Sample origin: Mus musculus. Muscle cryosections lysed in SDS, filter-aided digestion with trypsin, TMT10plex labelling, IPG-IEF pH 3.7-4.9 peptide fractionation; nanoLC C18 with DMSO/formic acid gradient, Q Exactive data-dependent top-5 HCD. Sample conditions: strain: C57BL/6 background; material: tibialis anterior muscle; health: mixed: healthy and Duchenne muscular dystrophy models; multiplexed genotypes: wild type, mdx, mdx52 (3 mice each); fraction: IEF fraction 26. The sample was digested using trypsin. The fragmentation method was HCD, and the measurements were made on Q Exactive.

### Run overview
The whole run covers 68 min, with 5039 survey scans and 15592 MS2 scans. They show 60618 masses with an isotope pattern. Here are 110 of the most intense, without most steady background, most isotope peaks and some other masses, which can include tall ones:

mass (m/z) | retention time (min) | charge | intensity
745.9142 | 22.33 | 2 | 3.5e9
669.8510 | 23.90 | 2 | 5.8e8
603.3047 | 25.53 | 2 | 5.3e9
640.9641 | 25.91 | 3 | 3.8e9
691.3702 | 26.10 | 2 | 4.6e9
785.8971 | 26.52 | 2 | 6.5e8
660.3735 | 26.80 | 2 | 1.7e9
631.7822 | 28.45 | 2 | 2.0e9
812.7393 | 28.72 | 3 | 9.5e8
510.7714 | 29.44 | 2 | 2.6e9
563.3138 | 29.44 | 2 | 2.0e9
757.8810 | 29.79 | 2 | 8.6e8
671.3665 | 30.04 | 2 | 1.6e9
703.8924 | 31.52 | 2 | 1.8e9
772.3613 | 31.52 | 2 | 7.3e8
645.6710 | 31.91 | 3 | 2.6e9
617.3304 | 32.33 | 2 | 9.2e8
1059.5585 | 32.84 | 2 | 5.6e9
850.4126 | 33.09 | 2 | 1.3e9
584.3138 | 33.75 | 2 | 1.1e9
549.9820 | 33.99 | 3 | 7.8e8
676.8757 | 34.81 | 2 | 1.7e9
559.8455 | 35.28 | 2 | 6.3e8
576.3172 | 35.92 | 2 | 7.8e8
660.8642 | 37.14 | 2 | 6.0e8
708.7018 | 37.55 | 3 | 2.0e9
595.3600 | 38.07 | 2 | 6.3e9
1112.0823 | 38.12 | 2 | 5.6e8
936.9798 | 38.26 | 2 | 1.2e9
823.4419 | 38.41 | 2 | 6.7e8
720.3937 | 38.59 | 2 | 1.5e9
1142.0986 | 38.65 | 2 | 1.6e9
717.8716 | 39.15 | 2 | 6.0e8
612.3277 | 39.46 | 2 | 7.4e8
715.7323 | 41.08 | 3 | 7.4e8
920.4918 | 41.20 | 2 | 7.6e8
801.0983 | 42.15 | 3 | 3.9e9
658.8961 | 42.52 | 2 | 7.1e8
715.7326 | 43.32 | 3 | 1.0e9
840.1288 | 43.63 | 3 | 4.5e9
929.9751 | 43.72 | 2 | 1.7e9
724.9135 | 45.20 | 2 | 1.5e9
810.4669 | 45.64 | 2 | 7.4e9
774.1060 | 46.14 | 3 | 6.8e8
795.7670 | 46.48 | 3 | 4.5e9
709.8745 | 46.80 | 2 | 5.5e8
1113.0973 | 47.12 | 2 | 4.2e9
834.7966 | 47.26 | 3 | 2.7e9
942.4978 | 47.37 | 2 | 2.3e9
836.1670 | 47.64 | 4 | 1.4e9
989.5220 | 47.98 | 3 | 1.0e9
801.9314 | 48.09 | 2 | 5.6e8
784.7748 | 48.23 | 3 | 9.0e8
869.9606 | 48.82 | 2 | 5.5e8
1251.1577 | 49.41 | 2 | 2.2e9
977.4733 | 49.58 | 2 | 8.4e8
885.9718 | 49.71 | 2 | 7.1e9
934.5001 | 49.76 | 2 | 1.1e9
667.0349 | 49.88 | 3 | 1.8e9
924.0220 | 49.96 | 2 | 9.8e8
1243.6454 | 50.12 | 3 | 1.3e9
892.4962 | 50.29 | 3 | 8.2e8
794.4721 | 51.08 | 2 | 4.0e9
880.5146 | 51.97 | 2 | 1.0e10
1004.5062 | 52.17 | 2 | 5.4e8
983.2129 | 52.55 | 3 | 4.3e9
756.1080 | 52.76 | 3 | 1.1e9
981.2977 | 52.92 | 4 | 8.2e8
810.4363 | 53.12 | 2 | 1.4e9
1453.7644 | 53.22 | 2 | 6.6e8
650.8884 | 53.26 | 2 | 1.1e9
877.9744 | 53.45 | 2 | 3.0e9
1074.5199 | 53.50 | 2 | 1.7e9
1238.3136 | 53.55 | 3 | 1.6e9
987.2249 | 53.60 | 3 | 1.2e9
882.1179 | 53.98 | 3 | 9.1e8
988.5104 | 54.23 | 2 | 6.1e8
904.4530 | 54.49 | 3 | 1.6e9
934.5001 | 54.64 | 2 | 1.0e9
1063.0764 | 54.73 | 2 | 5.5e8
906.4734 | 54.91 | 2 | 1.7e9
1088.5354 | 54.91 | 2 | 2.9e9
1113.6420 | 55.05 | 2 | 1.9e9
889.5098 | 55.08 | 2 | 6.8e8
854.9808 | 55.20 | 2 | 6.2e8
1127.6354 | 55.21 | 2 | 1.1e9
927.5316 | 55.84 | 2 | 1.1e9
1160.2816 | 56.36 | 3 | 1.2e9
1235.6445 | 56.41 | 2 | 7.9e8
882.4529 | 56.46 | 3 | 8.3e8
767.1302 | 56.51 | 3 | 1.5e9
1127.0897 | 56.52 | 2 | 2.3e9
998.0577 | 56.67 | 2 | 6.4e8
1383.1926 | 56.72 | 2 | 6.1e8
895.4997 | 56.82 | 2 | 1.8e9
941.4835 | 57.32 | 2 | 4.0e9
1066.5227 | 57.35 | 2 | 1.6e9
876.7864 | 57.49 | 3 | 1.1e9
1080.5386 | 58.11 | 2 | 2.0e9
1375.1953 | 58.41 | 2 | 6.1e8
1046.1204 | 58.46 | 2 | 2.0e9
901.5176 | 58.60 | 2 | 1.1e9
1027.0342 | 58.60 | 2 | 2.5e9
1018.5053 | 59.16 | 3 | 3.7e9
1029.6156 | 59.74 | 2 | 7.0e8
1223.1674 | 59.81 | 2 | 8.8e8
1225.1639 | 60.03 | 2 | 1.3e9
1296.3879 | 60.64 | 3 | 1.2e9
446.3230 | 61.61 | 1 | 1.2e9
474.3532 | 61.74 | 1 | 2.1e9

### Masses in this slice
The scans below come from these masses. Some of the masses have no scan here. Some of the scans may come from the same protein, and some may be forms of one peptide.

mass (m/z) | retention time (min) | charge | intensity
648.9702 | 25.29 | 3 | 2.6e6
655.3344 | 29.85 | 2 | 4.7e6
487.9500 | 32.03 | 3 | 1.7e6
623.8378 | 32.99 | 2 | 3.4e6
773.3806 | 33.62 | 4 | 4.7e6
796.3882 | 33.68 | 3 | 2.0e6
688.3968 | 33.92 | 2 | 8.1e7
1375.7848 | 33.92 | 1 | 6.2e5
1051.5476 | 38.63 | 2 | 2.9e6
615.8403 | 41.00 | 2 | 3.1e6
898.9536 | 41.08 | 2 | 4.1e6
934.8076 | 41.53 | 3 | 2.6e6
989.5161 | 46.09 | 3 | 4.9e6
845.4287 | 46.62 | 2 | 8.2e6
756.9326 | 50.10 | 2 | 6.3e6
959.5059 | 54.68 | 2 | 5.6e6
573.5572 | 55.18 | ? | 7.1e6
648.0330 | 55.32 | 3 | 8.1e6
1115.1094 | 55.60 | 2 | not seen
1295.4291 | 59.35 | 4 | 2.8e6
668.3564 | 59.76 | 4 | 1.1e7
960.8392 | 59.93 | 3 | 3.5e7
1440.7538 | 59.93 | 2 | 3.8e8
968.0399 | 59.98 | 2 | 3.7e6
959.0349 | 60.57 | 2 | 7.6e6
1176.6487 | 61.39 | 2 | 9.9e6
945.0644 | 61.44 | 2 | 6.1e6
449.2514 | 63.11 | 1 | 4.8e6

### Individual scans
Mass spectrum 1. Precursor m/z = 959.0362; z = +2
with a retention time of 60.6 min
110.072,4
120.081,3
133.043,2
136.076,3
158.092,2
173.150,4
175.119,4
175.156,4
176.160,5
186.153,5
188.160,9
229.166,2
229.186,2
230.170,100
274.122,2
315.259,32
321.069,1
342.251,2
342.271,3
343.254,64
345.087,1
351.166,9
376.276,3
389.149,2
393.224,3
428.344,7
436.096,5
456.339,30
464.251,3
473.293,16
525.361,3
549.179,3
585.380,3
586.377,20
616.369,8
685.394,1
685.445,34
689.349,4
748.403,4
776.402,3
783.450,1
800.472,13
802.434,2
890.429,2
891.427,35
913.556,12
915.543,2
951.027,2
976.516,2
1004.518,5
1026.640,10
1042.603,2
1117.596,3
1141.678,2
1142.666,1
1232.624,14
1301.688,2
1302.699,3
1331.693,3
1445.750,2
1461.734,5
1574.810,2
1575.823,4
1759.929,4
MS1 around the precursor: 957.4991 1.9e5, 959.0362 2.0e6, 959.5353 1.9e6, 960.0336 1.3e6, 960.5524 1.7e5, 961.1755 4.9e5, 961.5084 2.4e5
Proposed peptides: {"[TMT6plex]-LIC[Carbamidomethyl]C[Carbamidomethyl]DILDVLD[Dehydrated]K[TMT6plex]": 0.90}
Identified fragments:
376.276	y1
473.293	y2
586.377	y3
685.445	y4
800.472	y5
913.556	y6
1026.640	y7
1301.688	y9
1461.734	y10
1574.810	y11
343.254	b1
456.339	b2
616.369	b3
776.402	b4
891.427	b5
1004.518	b6
1117.596	b7
1232.624	b8
1331.693	b9
783.450	y5-NH3
315.259	a1
428.344	a2
748.403	a4
976.516	a6
274.122	int. IC[Carbamidomethyl]
321.069	int. C[Carbamidomethyl]C[Carbamidomethyl]
389.149	int. C[Carbamidomethyl]DI
436.096	int. C[Carbamidomethyl]C[Carbamidomethyl]D
549.179	int. IC[Carbamidomethyl]C[Carbamidomethyl]D
133.043	immonium C(cam)
230.170	cleaved tag
1302.699	y9 iso1
1575.823	y11 iso1

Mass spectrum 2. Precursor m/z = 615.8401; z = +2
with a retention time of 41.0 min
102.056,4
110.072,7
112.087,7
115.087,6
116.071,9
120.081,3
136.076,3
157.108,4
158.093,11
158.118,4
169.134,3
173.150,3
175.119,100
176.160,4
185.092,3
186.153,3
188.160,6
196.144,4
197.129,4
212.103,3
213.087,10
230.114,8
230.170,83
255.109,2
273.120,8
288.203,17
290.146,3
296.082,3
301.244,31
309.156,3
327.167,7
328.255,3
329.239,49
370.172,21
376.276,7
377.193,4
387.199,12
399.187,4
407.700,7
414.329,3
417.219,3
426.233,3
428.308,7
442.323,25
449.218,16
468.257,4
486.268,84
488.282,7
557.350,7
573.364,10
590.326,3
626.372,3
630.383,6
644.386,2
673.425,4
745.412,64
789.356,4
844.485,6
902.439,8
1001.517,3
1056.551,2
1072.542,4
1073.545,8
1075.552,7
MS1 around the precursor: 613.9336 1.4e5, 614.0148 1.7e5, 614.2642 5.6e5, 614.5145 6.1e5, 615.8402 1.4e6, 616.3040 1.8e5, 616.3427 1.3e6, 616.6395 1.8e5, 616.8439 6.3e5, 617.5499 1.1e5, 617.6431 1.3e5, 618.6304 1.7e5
Proposed peptides: {"[TMT6plex]-VLMGDVPDR": 0.99}
Identified fragments:
175.119	y1
290.146	y2
387.199	y3
486.268	y4
789.356	y7
902.439	y8
329.239	b1
442.323	b2
573.364	b3
630.383	b4
745.412	b5
844.485	b6
1056.551	b8
157.108	y1-H2O
158.093	y1-NH3
273.120	y2-NH3
370.172	y3-NH3
468.257	y4-H2O
301.244	a1
414.329	a2
169.134	int. VP-CO
185.092	int. PD-CO
197.129	int. VP
213.087	int. PD
112.087	immonium R-NH3
230.170	cleaved tag

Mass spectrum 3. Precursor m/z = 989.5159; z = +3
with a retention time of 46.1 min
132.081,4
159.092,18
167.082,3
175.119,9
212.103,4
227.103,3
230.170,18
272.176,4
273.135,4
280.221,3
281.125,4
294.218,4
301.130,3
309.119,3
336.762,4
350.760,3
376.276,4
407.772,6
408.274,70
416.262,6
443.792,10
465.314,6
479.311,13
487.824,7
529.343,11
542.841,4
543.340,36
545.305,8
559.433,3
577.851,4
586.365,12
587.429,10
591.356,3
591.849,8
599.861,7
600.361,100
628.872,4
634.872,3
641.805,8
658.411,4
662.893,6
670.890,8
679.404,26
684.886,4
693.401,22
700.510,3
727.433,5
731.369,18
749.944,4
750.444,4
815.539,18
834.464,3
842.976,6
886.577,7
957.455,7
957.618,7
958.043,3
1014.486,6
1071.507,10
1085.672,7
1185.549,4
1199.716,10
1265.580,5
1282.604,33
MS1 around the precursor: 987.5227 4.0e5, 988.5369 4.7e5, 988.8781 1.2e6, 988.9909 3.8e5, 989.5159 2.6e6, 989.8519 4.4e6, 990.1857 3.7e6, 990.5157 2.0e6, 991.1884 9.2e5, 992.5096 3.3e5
Proposed peptides: {"[TMT6plex]-K[TMT6plex]IDAAQNWLADPNGGPEGEEQIR": 0.99}
Identified fragments:
175.119	y1
416.262	y3
545.305	y4
731.369	y6
1014.486	y9
1071.507	y10
1185.549	y11
1282.604	y12
641.805	y12(2+)
587.429	b1
294.218	b1(2+)
700.510	b2
350.760	b2(2+)
815.539	b3
408.274	b3(2+)
886.577	b4
443.792	b4(2+)
957.618	b5
479.311	b5(2+)
1085.672	b6
543.340	b6(2+)
1199.716	b7
600.361	b7(2+)
693.401	b8(2+)
749.944	b9(2+)
842.976	b11(2+)
1265.580	y12-NH3
591.356	b7-H2O(2+)
591.849	b7-NH3(2+)
684.886	b8-NH3(2+)
834.464	b11-NH3(2+)
559.433	a1
212.103	int. PN
227.103	int. PE
273.135	int. NW-CO
301.130	int. NW
159.092	immonium W
230.170	cleaved tag
750.444	b9(2+) iso1

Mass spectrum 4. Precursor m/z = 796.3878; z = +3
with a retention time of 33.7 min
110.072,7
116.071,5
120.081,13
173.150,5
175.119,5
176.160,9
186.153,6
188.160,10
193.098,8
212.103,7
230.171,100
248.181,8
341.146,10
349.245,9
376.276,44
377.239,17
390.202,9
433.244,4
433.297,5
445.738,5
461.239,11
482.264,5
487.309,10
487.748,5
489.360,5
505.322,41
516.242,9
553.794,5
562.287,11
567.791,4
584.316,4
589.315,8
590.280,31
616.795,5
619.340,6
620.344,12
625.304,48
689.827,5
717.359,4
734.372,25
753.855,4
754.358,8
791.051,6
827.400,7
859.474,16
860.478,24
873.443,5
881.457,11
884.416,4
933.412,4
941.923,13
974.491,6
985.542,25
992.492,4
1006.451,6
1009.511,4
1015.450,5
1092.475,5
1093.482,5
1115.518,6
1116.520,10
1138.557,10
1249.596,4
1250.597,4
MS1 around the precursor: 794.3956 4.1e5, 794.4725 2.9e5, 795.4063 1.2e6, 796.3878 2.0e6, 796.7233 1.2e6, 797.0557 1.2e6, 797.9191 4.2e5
Proposed peptides: {"[TMT6plex]-FQNDRTE[Methyl]DEQFNDEK[TMT6plex]": 0.85}
Identified fragments:
376.276	y1
505.322	y2
620.344	y3
881.457	y5
1009.511	y6
1138.557	y7
590.280	y12(3+)
377.239	b1
619.340	b3
734.372	b4
445.738	b5(2+)
567.791	b7(2+)
1249.596	b8
625.304	b8(2+)
689.827	b9(2+)
753.855	b10(2+)
884.416	b12(2+)
941.923	b13(2+)
1006.451	b14(2+)
487.309	y2-H2O
717.359	y4-NH3
992.492	y6-NH3
873.443	b5-NH3
974.491	b6-NH3
487.748	b6-NH3(2+)
616.795	b8-NH3(2+)
933.412	b13-NH3(2+)
349.245	a1
516.242	int. DRTE[Methyl]
120.081	immonium F
230.171	cleaved tag
1250.597	b8 iso1

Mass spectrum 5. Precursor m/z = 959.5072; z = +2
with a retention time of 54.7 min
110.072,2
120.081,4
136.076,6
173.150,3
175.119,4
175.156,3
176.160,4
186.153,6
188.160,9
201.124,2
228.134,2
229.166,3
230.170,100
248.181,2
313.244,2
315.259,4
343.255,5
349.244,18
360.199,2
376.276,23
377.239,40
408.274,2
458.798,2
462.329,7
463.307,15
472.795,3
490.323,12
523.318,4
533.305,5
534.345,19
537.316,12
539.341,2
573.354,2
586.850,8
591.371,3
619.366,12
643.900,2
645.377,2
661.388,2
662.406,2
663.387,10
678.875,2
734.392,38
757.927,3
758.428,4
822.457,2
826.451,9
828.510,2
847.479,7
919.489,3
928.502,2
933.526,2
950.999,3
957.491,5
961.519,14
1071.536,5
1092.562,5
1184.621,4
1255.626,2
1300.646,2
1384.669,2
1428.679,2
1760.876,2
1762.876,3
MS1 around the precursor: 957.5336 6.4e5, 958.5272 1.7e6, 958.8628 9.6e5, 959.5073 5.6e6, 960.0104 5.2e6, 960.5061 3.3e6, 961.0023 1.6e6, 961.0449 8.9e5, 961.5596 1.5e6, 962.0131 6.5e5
Proposed peptides: {"[TMT6plex]-FIEDLNMYEASK[TMT6plex]": 0.99}
Identified fragments:
376.276	y1
463.307	y2
534.345	y3
663.387	y4
826.451	y5
957.491	y6
1071.536	y7
1184.621	y8
1428.679	y10
377.239	b1
490.323	b2
619.366	b3
734.392	b4
847.479	b5
961.519	b6
1092.562	b7
1255.626	b8
1384.669	b9
645.377	y4-H2O
349.244	a1
462.329	a2
591.371	a3
933.526	a6
950.999	precursor-NH3(2+)
228.134	int. LN
120.081	immonium F
136.076	immonium Y
230.170	cleaved tag

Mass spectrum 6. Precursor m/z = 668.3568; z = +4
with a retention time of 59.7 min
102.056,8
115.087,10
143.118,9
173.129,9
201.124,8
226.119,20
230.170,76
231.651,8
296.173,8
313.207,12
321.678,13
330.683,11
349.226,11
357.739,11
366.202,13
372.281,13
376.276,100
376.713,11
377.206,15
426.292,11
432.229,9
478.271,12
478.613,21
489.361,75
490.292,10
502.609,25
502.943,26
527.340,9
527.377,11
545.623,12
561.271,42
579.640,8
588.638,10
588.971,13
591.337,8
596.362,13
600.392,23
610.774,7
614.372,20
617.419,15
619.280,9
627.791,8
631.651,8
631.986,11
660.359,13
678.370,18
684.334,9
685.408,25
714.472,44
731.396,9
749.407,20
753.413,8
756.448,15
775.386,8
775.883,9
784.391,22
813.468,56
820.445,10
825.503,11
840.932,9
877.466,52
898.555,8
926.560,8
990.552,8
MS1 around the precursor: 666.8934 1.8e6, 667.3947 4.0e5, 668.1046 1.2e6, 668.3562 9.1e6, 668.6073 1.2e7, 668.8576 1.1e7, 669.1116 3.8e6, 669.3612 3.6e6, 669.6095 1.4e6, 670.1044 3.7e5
Proposed peptides: {"[TMT6plex]-M[Oxidation]ITSAAGIISLLDEEEPQLK[TMT6plex] plus a calcium ion in place of two protons (+37.947 Da), site not determined": 0.90}
Identified fragments:
376.276	y1
489.361	y2
617.419	y3
714.472	y4
357.739	y4(2+)
627.791	y8(2+)
684.334	y9(2+)
784.391	y11(2+)
840.932	y12(2+)
377.206	b1
490.292	b2
591.337	b3
678.370	b4
749.407	b5
820.445	b6
877.466	b7
990.552	b8
600.392	y3-NH3
349.226	y4-NH3(2+)
825.503	y5-H2O
561.271	y7-H2O(2+)
619.280	y8-NH3(2+)
775.386	y11-H2O(2+)
775.883	y11-NH3(2+)
426.292	b2-CH4SO
527.340	b3-CH4SO
614.372	b4-CH4SO
660.359	b4-H2O
685.408	b5-CH4SO
731.396	b5-H2O
756.448	b6-CH4SO
813.468	b7-CH4SO
173.129	int. IS-CO
201.124	int. IS
226.119	int. PQ
102.056	immonium E
230.170	cleaved tag

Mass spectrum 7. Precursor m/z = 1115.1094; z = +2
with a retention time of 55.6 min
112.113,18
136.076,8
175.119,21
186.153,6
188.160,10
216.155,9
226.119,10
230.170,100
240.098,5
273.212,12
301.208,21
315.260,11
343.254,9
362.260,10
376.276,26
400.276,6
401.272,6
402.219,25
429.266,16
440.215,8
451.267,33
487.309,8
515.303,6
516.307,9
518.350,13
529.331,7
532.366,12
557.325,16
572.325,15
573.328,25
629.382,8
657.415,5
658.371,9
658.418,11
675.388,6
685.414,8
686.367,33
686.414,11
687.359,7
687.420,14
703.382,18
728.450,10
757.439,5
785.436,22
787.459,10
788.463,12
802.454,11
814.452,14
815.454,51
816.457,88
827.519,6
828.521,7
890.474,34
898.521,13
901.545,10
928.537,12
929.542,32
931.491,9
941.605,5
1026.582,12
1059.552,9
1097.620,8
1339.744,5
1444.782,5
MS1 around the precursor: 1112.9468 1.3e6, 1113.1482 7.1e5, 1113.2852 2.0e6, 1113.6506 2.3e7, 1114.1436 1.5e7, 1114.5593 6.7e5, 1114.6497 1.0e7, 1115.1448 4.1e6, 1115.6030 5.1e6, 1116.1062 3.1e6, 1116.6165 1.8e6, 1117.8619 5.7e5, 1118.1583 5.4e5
Proposed peptides: {"[TMT6plex]-AQQEVLQALEPQVDYLR": 0.99}
Identified fragments:
175.119	y1
451.267	y3
890.474	y7
1444.782	y12
301.208	b1
429.266	b2
557.325	b3
686.367	b4
785.436	b5
898.521	b6
1026.582	b7
1097.620	b8
1339.744	b10
273.212	a1
401.272	a2
529.331	a3
658.371	a4
757.439	a5
440.215	int. PQVD
136.076	immonium Y
230.170	cleaved tag

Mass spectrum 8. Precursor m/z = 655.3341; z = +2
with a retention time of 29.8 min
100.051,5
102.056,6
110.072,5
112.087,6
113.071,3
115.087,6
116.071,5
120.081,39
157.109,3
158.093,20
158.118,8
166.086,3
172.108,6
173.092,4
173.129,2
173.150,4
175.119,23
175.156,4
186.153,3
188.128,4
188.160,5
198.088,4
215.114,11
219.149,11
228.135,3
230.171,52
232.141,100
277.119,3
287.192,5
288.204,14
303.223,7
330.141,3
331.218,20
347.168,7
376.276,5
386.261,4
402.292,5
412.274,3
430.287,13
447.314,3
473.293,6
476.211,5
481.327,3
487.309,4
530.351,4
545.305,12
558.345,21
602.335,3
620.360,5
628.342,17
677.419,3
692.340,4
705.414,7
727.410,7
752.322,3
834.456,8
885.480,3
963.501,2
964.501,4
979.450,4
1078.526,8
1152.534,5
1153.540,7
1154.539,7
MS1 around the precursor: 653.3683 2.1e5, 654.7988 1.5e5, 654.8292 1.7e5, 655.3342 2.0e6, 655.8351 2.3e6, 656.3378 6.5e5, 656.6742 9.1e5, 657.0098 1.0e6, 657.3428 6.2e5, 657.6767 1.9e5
Proposed peptides: {"[TMT6plex]-TVQFEEN[Deamidated]GR": 0.99}
Identified fragments:
175.119	y1
232.141	y2
347.168	y3
476.211	y4
752.322	y6
979.450	y8
331.218	b1
430.287	b2
558.345	b3
705.414	b4
834.456	b5
963.501	b6
1078.526	b7
157.109	y1-H2O
158.093	y1-NH3
215.114	y2-NH3
330.141	y3-NH3
412.274	b2-H2O
303.223	a1
402.292	a2
530.351	a3
677.419	a4
228.135	int. VQ
277.119	int. FE
102.056	immonium E
112.087	immonium R-NH3
120.081	immonium F
230.171	cleaved tag

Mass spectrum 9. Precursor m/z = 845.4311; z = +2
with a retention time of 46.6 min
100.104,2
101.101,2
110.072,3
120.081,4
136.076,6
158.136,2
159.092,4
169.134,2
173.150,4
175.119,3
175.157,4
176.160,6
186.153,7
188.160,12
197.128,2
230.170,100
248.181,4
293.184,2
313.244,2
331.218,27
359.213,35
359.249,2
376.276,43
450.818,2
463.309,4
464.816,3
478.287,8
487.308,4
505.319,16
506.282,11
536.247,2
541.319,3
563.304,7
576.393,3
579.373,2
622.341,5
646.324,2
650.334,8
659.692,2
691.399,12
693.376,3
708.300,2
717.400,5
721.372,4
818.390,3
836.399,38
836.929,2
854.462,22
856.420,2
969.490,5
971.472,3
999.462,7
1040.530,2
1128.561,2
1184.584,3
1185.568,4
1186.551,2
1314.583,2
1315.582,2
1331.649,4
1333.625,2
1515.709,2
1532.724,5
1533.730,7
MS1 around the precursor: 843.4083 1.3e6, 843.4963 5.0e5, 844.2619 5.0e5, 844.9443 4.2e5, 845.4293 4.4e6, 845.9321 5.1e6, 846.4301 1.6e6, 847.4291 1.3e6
Proposed peptides: {"[TMT6plex]-EFGSADYWEK[TMT6plex]": 0.99}
Identified fragments:
376.276	y1
505.319	y2
691.399	y3
854.462	y4
969.490	y5
1040.530	y6
1184.584	y8
1331.649	y9
359.213	b1
506.282	b2
563.304	b3
650.334	b4
721.372	b5
836.399	b6
999.462	b7
1314.583	b9
359.249	y1-NH3
487.308	y2-H2O
818.390	b6-H2O
331.218	a1
478.287	a2
622.341	a4
693.376	a5
971.472	a7
120.081	immonium F
136.076	immonium Y
159.092	immonium W
230.170	cleaved tag
1315.582	b9 iso1

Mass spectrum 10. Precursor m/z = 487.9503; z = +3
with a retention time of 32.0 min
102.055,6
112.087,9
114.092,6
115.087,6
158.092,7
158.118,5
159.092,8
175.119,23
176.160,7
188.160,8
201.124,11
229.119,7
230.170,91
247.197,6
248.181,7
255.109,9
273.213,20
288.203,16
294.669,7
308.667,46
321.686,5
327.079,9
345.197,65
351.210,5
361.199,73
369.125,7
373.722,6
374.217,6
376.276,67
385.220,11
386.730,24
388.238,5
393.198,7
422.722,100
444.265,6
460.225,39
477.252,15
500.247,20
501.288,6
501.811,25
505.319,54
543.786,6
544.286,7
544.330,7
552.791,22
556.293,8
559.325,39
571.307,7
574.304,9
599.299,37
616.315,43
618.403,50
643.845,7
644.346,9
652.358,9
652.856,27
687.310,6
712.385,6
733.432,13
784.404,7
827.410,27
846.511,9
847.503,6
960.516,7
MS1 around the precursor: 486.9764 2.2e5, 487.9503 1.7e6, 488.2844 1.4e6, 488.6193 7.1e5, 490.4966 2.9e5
Proposed peptides: {"[TMT6plex]-DDRLDIEK[TMT6plex]": 0.99}
Identified fragments:
376.276	y1
505.319	y2
618.403	y3
733.432	y4
846.511	y5
501.811	y6(2+)
559.325	y7(2+)
345.197	b1
460.225	b2
308.667	b3(2+)
422.722	b5(2+)
543.786	b7(2+)
599.299	b3-NH3
712.385	b4-NH3
827.410	b5-NH3
201.124	int. LD-CO
229.119	int. LD
385.220	int. DRL
500.247	int. DRLD
102.055	immonium E
112.087	immonium R-NH3
230.170	cleaved tag
544.286	b7(2+) iso1

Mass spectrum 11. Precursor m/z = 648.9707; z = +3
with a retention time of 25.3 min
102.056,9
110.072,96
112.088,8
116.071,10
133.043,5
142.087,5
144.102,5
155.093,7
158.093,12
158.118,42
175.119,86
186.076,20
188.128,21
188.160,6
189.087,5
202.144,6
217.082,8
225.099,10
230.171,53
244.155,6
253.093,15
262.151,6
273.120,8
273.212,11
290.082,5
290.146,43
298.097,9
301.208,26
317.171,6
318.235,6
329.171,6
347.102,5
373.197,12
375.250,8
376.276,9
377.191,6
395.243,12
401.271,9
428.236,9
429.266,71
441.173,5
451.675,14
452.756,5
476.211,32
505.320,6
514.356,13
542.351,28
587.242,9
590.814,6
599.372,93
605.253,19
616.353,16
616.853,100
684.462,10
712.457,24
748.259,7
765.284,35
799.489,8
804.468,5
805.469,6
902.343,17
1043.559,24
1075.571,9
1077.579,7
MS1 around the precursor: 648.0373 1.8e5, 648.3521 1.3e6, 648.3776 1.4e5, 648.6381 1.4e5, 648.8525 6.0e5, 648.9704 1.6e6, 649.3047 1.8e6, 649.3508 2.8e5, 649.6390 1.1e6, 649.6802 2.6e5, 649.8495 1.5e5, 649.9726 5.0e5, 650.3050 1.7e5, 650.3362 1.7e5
Proposed peptides: {"[TMT6plex]-AQLGISEDHC[Carbamidomethyl]EGEDR": 0.99}
Identified fragments:
175.119	y1
290.146	y2
476.211	y4
605.253	y5
765.284	y6
902.343	y7
451.675	y7(2+)
301.208	b1
429.266	b2
542.351	b3
599.372	b4
712.457	b5
799.489	b6
1043.559	b8
590.814	b9(2+)
158.093	y1-NH3
273.120	y2-NH3
587.242	y5-H2O
748.259	y6-NH3
273.212	a1
401.271	a2
514.356	a3
684.462	a5
189.087	int. SE-CO
217.082	int. SE
225.099	int. DH-CO
253.093	int. DH
290.082	int. C[Carbamidomethyl]E
298.097	int. HC[Carbamidomethyl]
347.102	int. C[Carbamidomethyl]EG
102.056	immonium E
110.072	immonium H
112.088	immonium R-NH3
133.043	immonium C(cam)
230.171	cleaved tag

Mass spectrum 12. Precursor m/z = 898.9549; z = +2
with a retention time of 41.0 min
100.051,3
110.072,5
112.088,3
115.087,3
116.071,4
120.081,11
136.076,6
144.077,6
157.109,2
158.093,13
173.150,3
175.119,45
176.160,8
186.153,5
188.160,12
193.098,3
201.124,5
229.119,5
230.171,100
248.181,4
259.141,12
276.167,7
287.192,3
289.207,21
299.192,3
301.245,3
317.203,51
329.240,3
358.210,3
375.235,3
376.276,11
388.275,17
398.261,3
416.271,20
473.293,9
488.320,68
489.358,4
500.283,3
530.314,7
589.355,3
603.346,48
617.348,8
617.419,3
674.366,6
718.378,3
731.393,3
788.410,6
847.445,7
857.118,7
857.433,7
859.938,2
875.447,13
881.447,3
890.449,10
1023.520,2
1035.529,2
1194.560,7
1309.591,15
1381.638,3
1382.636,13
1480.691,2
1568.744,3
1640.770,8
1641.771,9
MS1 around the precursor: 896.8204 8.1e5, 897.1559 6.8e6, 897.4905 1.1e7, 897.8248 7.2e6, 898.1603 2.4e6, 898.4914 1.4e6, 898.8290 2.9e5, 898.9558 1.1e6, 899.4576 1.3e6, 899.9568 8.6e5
Proposed peptides: {"[TMT6plex]-SVGGSGGGSFGDN[Deamidated]LVTR": 0.99}
Identified fragments:
175.119	y1
276.167	y2
375.235	y3
488.320	y4
603.346	y5
718.378	y6
1381.638	y15
1480.691	y16
317.203	b1
416.271	b2
473.293	b3
530.314	b4
617.348	b5
674.366	b6
731.393	b7
788.410	b8
875.447	b9
1194.560	b12
1309.591	b13
157.109	y1-H2O
158.093	y1-NH3
259.141	y2-NH3
358.210	y3-NH3
398.261	b2-H2O
857.433	b9-H2O
289.207	a1
388.275	a2
589.355	a5
847.445	a9
890.449	precursor-NH3(2+)
201.124	int. VT
229.119	int. N[Deamidated]L
112.088	immonium R-NH3
120.081	immonium F
230.171	cleaved tag

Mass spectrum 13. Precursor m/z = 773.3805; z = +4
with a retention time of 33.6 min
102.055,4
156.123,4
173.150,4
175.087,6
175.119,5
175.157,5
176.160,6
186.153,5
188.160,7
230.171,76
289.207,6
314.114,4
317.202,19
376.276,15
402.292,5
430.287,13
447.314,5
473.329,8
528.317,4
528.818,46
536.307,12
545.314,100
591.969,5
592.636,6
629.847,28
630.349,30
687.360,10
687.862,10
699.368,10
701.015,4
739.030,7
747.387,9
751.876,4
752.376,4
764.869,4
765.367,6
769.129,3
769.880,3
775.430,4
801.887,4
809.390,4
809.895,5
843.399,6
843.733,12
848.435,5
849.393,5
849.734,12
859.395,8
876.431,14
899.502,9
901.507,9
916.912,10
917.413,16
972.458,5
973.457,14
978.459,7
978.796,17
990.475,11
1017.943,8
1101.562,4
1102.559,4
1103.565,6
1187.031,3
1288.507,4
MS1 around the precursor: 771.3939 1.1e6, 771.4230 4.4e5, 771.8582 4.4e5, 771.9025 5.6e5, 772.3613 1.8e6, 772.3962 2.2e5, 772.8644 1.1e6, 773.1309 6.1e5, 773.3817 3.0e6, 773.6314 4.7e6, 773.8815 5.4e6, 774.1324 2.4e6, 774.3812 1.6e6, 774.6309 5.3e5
Proposed peptides: {"[TMT6plex]-SLDW[Oxidation]ENPTEREDDSDK[TMT6plex]YC[Carbamidomethyl]K[TMT6plex]": 0.90}
Identified fragments:
376.276	y1
536.307	y2
699.368	y3
528.818	y4(2+)
629.847	y6(2+)
687.360	y7(2+)
809.390	y9(2+)
591.969	y10(3+)
701.015	y13(3+)
739.030	y14(3+)
317.202	b1
430.287	b2
545.314	b3
747.387	b4
876.431	b5
990.475	b6
801.887	b11(2+)
859.395	b12(2+)
916.912	b13(2+)
1017.943	b15(2+)
972.458	b6-H2O
973.457	b6-NH3
289.207	a1
402.292	a2
848.435	a5
769.129	precursor-NH3(4+)
102.055	immonium E
230.171	cleaved tag
630.349	y6(2+) iso1
687.862	y7(2+) iso1
809.895	y9(2+) iso1
917.413	b13(2+) iso1

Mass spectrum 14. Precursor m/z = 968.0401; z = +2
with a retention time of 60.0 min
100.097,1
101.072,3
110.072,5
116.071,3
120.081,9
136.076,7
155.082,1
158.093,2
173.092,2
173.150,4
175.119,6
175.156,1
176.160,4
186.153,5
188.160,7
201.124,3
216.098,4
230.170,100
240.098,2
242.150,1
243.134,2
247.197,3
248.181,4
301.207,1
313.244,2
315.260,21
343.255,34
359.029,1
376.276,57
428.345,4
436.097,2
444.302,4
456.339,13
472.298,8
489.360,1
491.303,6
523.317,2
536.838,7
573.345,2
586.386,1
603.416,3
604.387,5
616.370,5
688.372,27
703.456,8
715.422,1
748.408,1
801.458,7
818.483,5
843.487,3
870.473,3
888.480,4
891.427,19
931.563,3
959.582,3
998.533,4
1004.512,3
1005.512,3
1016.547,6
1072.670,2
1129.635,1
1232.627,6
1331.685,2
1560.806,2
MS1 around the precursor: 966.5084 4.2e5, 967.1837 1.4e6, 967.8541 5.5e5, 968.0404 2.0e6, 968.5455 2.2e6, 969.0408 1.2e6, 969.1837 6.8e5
Against scan 1, this peptide measures about 18.01 Da heavier. The peaks in common include that scan's b1, b2, b3, b5, b6, b8, b9 and y1. Shifted by that mass: scan 1's y2 to 491.303, y3 to 604.387, y4 to 703.456, y5 to 818.483, y6 to 931.563.
Proposed peptides: {"[TMT6plex]-LIC[Carbamidomethyl]C[Carbamidomethyl]DILDVLDK[TMT6plex]": 0.99}
Identified fragments:
376.276	y1
491.303	y2
604.387	y3
703.456	y4
818.483	y5
931.563	y6
343.255	b1
456.339	b2
616.370	b3
891.427	b5
1004.512	b6
1232.627	b8
1331.685	b9
801.458	y5-NH3
315.260	a1
428.345	a2
436.097	int. C[Carbamidomethyl]C[Carbamidomethyl]D
230.170	cleaved tag

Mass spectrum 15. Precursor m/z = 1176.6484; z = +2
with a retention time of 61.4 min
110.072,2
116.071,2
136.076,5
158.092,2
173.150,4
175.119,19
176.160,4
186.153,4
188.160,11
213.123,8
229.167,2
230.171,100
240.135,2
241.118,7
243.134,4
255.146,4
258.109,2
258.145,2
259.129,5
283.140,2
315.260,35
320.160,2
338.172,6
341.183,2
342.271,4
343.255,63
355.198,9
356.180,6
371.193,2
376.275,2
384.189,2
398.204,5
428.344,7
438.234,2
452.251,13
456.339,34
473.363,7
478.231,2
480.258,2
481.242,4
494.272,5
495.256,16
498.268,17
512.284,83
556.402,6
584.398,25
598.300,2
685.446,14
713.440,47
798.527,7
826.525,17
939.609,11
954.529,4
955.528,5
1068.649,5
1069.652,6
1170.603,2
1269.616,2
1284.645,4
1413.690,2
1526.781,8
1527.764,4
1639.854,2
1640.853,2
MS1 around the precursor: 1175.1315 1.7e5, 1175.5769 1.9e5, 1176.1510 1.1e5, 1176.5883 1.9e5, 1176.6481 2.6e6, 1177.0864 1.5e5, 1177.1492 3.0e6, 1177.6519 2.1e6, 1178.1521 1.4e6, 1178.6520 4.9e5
Proposed peptides: {"[TMT6plex]-LLQEILENSESLLEPPE[Methyl]R": 0.65, "[TMT6plex]-LLQEILENSESLLE[Methyl]PPER": 0.20}
Positional isomers that this scan does not fully resolve.
Identified fragments (first sequence):
175.119	y1
512.284	y4
954.529	y8
1170.603	y10
1284.645	y11
1413.690	y12
1526.781	y13
1639.854	y14
343.255	b1
456.339	b2
584.398	b3
713.440	b4
826.525	b5
939.609	b6
1068.649	b7
158.092	y1-NH3
398.204	y3-NH3
494.272	y4-H2O
495.256	y4-NH3
315.260	a1
428.344	a2
556.402	a3
685.446	a4
798.527	a5
213.123	int. PE[Methyl]-CO
241.118	int. PE[Methyl]
243.134	int. EI
258.109	int. QE
320.160	int. PPE[Methyl]-H2O
338.172	int. PPE[Methyl]
371.193	int. LQE
230.171	cleaved tag
955.528	y8 iso1
1069.652	b7 iso1
1640.853	y14 iso1

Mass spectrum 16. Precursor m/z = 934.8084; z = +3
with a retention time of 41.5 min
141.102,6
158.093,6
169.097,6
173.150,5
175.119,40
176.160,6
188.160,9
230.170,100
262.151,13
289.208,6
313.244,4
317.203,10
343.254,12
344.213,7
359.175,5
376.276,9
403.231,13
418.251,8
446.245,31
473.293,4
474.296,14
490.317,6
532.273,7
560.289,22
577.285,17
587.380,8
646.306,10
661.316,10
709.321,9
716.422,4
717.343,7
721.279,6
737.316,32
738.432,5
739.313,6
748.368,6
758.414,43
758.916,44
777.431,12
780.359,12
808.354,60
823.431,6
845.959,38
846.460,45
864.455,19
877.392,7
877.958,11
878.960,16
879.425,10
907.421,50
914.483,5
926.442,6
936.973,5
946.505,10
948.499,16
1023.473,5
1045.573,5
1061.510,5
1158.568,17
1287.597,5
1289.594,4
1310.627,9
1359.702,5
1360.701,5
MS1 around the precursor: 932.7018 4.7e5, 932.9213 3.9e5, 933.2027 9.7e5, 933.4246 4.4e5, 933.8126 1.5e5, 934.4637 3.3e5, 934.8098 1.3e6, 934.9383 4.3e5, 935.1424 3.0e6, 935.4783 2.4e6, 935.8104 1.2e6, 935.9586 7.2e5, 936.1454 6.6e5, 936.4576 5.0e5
Proposed peptides: {"[TMT6plex]-SEMC[Carbamidomethyl]AVPAPDK[TMT6plex]PALSEEEVER": 0.99}
Identified fragments:
175.119	y1
403.231	y3
532.273	y4
661.316	y5
877.392	y7
1061.510	y9
1158.568	y10
758.414	y11(2+)
864.455	y13(2+)
948.499	y15(2+)
317.203	b1
446.245	b2
577.285	b3
737.316	b4
808.354	b5
907.421	b6
1287.597	b10
158.093	y1-NH3
289.208	a1
418.251	a2
709.321	a4
780.359	a5
879.425	a6
141.102	int. PA-CO
169.097	int. PA
473.293	int. DK[TMT6plex]
738.432	int. PAPDK[TMT6plex]
230.170	cleaved tag
758.916	y11(2+) iso1

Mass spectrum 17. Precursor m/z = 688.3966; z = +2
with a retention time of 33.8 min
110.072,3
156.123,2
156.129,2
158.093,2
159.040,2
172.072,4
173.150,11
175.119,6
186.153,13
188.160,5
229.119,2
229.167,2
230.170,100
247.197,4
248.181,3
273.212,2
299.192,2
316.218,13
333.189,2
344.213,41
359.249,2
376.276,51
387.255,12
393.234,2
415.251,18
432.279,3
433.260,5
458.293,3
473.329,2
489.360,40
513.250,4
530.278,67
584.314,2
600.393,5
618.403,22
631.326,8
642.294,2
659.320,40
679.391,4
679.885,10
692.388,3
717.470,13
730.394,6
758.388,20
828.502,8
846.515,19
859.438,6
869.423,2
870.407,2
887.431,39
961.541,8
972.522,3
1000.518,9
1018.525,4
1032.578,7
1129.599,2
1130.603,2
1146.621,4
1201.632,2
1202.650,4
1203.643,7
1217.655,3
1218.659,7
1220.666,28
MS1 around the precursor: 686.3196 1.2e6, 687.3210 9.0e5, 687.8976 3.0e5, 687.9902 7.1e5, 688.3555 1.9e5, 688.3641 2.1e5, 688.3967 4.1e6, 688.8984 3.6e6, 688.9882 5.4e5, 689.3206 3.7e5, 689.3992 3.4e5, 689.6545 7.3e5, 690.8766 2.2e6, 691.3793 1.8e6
Proposed peptides: {"[TMT6plex]-NADEVELK[TMT6plex]": 0.99}
Identified fragments:
376.276	y1
489.360	y2
618.403	y3
717.470	y4
846.515	y5
961.541	y6
1032.578	y7
344.213	b1
415.251	b2
530.278	b3
659.320	b4
758.388	b5
887.431	b6
1000.518	b7
359.249	y1-NH3
600.393	y3-H2O
828.502	y5-H2O
513.250	b3-NH3
642.294	b4-NH3
869.423	b6-H2O
870.407	b6-NH3
316.218	a1
387.255	a2
631.326	a4
730.394	a5
859.438	a6
972.522	a7
679.391	precursor-H2O(2+)
679.885	precursor-NH3(2+)
229.119	int. EV
230.170	cleaved tag

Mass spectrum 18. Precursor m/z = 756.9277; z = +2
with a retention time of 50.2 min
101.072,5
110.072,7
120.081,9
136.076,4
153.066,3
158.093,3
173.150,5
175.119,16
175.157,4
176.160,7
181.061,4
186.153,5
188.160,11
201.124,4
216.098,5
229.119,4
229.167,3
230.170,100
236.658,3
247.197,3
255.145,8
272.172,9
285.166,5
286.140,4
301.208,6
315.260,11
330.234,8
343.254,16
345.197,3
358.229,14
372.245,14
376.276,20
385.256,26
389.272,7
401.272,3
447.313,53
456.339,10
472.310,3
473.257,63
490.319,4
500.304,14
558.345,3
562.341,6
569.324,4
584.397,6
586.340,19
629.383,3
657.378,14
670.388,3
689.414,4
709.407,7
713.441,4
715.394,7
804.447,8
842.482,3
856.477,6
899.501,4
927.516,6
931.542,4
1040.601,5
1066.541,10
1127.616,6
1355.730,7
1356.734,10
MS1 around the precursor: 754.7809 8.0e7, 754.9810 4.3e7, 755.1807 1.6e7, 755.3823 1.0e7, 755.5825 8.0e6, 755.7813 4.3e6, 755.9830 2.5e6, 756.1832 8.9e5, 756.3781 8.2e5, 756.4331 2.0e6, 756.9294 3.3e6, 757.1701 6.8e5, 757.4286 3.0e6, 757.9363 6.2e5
Proposed peptides: {"[TMT6plex]-QDIAFFDAK[TMT6plex]": 0.99}
Identified fragments:
376.276	y1
447.313	y2
562.341	y3
709.407	y4
856.477	y5
927.516	y6
1040.601	y7
358.229	b1
473.257	b2
586.340	b3
657.378	b4
804.447	b5
1066.541	b7
330.234	a1
558.345	a3
629.383	a4
101.072	immonium Q
120.081	immonium F
230.170	cleaved tag

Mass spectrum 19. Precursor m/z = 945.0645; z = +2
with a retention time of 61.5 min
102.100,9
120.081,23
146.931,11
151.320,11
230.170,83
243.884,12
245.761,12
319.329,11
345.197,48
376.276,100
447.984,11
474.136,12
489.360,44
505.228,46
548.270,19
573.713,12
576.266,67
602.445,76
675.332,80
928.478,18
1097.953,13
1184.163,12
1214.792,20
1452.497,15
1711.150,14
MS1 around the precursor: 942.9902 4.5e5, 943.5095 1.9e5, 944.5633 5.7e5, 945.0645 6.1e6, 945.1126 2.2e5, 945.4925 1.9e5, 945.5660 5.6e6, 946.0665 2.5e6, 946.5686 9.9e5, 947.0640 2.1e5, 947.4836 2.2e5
Proposed peptides: {"[TMT6plex]-DC[Carbamidomethyl]AVLSAILDLIK[TMT6plex]": 0.95}
Identified fragments:
376.276	y1
489.360	y2
602.445	y3
1214.792	y9
345.197	b1
505.228	b2
576.266	b3
675.332	b4
928.478	b7-H2O
548.270	a3
230.170	cleaved tag

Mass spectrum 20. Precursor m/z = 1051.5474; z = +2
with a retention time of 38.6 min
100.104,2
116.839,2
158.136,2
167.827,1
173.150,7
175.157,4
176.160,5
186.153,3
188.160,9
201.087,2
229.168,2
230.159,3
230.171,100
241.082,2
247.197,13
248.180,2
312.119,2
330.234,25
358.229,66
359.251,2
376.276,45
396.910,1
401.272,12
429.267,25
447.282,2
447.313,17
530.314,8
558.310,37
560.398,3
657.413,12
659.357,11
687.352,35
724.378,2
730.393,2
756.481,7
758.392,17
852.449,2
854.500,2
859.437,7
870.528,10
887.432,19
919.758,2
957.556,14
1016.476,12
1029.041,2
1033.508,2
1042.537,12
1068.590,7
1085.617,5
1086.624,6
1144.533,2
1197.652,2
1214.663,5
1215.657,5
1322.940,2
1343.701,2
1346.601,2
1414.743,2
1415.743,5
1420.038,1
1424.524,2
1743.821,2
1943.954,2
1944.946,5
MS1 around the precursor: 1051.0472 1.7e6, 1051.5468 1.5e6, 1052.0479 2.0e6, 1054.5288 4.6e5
Proposed peptides: {"[TMT6plex]-QAEEAEEQANTNLS[Dehydrated]K[TMT6plex]": 0.45, "[TMT6plex]-QAEEAEEQANT[Dehydrated]NLSK[TMT6plex]": 0.40}
Positional isomers that this scan does not fully resolve.
Identified fragments (first sequence):
376.276	y1
1215.657	y9
1415.743	y11
358.229	b1
429.267	b2
558.310	b3
687.352	b4
758.392	b5
887.432	b6
1016.476	b7
1144.533	b8
359.251	y1-NH3
1197.652	y9-H2O
330.234	a1
401.272	a2
530.314	a3
659.357	a4
730.393	a5
859.437	a6
1042.537	precursor-H2O(2+)
201.087	int. AE
230.171	cleaved tag

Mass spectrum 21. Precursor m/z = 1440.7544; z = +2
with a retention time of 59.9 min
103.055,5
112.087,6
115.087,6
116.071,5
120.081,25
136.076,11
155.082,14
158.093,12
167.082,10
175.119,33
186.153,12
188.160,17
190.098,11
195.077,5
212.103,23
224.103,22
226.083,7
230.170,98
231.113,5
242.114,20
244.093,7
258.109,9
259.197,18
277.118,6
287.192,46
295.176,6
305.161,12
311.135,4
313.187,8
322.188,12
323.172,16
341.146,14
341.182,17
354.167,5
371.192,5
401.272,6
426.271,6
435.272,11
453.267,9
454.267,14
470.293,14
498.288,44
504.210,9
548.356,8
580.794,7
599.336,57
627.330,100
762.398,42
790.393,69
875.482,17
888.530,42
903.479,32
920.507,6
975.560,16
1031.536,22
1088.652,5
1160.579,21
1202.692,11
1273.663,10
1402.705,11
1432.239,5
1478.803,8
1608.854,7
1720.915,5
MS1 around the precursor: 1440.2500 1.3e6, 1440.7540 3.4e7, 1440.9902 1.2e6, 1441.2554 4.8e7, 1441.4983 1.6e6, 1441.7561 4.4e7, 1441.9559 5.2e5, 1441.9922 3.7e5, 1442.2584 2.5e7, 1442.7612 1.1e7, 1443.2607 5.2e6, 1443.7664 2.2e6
Proposed peptides: {"[TMT6plex]-GPNEYIQEIEFENLSPGSVIIFR": 0.99}
Identified fragments:
175.119	y1
322.188	y2
435.272	y3
548.356	y4
888.530	y8
975.560	y9
1088.652	y10
1202.692	y11
1478.803	y13
1720.915	y15
287.192	b1
498.288	b3
627.330	b4
790.393	b5
903.479	b6
1031.536	b7
1160.579	b8
1273.663	b9
1402.705	b10
158.093	y1-NH3
305.161	y2-NH3
259.197	a1
470.293	a3
599.336	a4
762.398	a5
875.482	a6
1432.239	precursor-NH3(2+)
155.082	int. PG
212.103	int. PN
224.103	int. SPG-H2O
226.083	int. NE-H2O
242.114	int. SPG
244.093	int. NE
258.109	int. QE
277.118	int. EF
341.146	int. PNE
341.182	int. PGSV
371.192	int. IQE
454.267	int. PGSVI
504.210	int. PNEY
112.087	immonium R-NH3
120.081	immonium F
136.076	immonium Y
230.170	cleaved tag

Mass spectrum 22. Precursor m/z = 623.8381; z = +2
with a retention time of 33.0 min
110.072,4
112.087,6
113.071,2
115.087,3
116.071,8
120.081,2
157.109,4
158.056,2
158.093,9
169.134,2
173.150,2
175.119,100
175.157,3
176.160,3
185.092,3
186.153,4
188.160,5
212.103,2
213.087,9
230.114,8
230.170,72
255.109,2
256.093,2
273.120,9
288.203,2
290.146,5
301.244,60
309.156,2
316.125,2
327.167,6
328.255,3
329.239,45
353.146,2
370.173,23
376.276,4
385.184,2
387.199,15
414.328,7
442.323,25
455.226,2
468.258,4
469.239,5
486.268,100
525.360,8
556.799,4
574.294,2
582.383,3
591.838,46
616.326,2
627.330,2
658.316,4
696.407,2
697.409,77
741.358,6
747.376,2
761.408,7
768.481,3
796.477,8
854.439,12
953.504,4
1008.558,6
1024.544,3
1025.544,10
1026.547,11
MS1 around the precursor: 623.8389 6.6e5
Against scan 2, the neutral mass is about 16.00 Da heavier. Shared peaks include that scan's b1, b2, y1, y2, y3 and y4. Moved by the same mass: that scan's b5 to 761.408.
Proposed peptides: {"[TMT6plex]-VLM[Oxidation]GDVPDR": 0.99}
Identified fragments:
175.119	y1
290.146	y2
387.199	y3
486.268	y4
658.316	y6
329.239	b1
442.323	b2
761.408	b5
157.109	y1-H2O
158.093	y1-NH3
273.120	y2-NH3
370.173	y3-NH3
468.258	y4-H2O
469.239	y4-NH3
741.358	y7-CH4SO
854.439	y8-CH4SO
525.360	b3-CH4SO
582.383	b4-CH4SO
697.409	b5-CH4SO
796.477	b6-CH4SO
1008.558	b8-CH4SO
301.244	a1
414.328	a2
591.838	precursor-CH4SO(2+)
185.092	int. PD-CO
213.087	int. PD
112.087	immonium R-NH3
230.170	cleaved tag

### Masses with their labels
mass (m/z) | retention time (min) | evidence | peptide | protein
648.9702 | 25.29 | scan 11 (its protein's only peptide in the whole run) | [TMT6plex]-AQLGISEDHC[Carbamidomethyl]EGEDR | Specc1l (rests on one peptide)
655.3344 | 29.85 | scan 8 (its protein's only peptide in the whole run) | [TMT6plex]-TVQFEEN[Deamidated]GR | Cct3 (rests on one peptide)
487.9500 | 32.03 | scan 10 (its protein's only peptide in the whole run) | [TMT6plex]-DDRLDIEK[TMT6plex] | Tbc1d7 (rests on one peptide)
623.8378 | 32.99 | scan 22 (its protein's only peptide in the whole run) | [TMT6plex]-VLM[Oxidation]GDVPDR | Fam98c (rests on one peptide)
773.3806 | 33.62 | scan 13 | [TMT6plex]-SLDW[Oxidation]ENPTEREDDSDK[TMT6plex]YC[Carbamidomethyl]K[TMT6plex] | Agl
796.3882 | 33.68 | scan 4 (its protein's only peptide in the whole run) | [TMT6plex]-FQNDRTE[Methyl]DEQFNDEK[TMT6plex] | Cab39 (rests on one peptide)
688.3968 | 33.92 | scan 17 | [TMT6plex]-NADEVELK[TMT6plex] | Col12a1
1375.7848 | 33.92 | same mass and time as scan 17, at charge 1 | [TMT6plex]-NADEVELK[TMT6plex] | Col12a1
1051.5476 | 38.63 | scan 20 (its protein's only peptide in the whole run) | [TMT6plex]-QAEEAEEQANTNLS[Dehydrated]K[TMT6plex] (site uncertain) | Myh7 (or a close relative) (rests on one peptide)
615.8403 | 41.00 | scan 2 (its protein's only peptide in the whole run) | [TMT6plex]-VLMGDVPDR | Fam98c (rests on one peptide)
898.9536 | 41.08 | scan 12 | [TMT6plex]-SVGGSGGGSFGDN[Deamidated]LVTR | Lmna
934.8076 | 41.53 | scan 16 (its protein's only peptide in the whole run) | [TMT6plex]-SEMC[Carbamidomethyl]AVPAPDK[TMT6plex]PALSEEEVER | Eif4g3 (rests on one peptide)
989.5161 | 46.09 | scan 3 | [TMT6plex]-K[TMT6plex]IDAAQNWLADPNGGPEGEEQIR | Vcl
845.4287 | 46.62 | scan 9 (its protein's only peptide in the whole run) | [TMT6plex]-EFGSADYWEK[TMT6plex] | Mettl13 (rests on one peptide)
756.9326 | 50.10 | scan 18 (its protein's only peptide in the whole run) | [TMT6plex]-QDIAFFDAK[TMT6plex] | Abcb8 (rests on one peptide)
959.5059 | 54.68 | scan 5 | [TMT6plex]-FIEDLNMYEASK[TMT6plex] | Limd1
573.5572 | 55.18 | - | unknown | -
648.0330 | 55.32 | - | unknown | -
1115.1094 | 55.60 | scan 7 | [TMT6plex]-AQQEVLQALEPQVDYLR | Macf1
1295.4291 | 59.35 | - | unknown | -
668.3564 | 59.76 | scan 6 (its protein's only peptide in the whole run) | [TMT6plex]-M[Oxidation]ITSAAGIISLLDEEEPQLK[TMT6plex] + a calcium ion in place of two protons (+37.947 Da) (site open) | Psmd1 (rests on one peptide)
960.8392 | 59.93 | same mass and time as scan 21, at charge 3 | [TMT6plex]-GPNEYIQEIEFENLSPGSVIIFR | Agl
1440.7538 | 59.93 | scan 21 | [TMT6plex]-GPNEYIQEIEFENLSPGSVIIFR | Agl
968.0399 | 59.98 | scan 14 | [TMT6plex]-LIC[Carbamidomethyl]C[Carbamidomethyl]DILDVLDK[TMT6plex] | Ywhae
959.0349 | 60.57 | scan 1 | [TMT6plex]-LIC[Carbamidomethyl]C[Carbamidomethyl]DILDVLD[Dehydrated]K[TMT6plex] | Ywhae
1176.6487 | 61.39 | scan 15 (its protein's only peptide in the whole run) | [TMT6plex]-LLQEILENSESLLEPPE[Methyl]R (site uncertain) | Jph2 (rests on one peptide)
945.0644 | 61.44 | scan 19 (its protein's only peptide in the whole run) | [TMT6plex]-DC[Carbamidomethyl]AVLSAILDLIK[TMT6plex] | Dhx36 (rests on one peptide)
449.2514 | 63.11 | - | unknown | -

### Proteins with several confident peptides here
- Scans 13 and 21: 2 peptides of Glycogen debranching enzyme (Agl, F8VPN4). These scans cover residues 64-82 and 827-849 of its 1532 residues.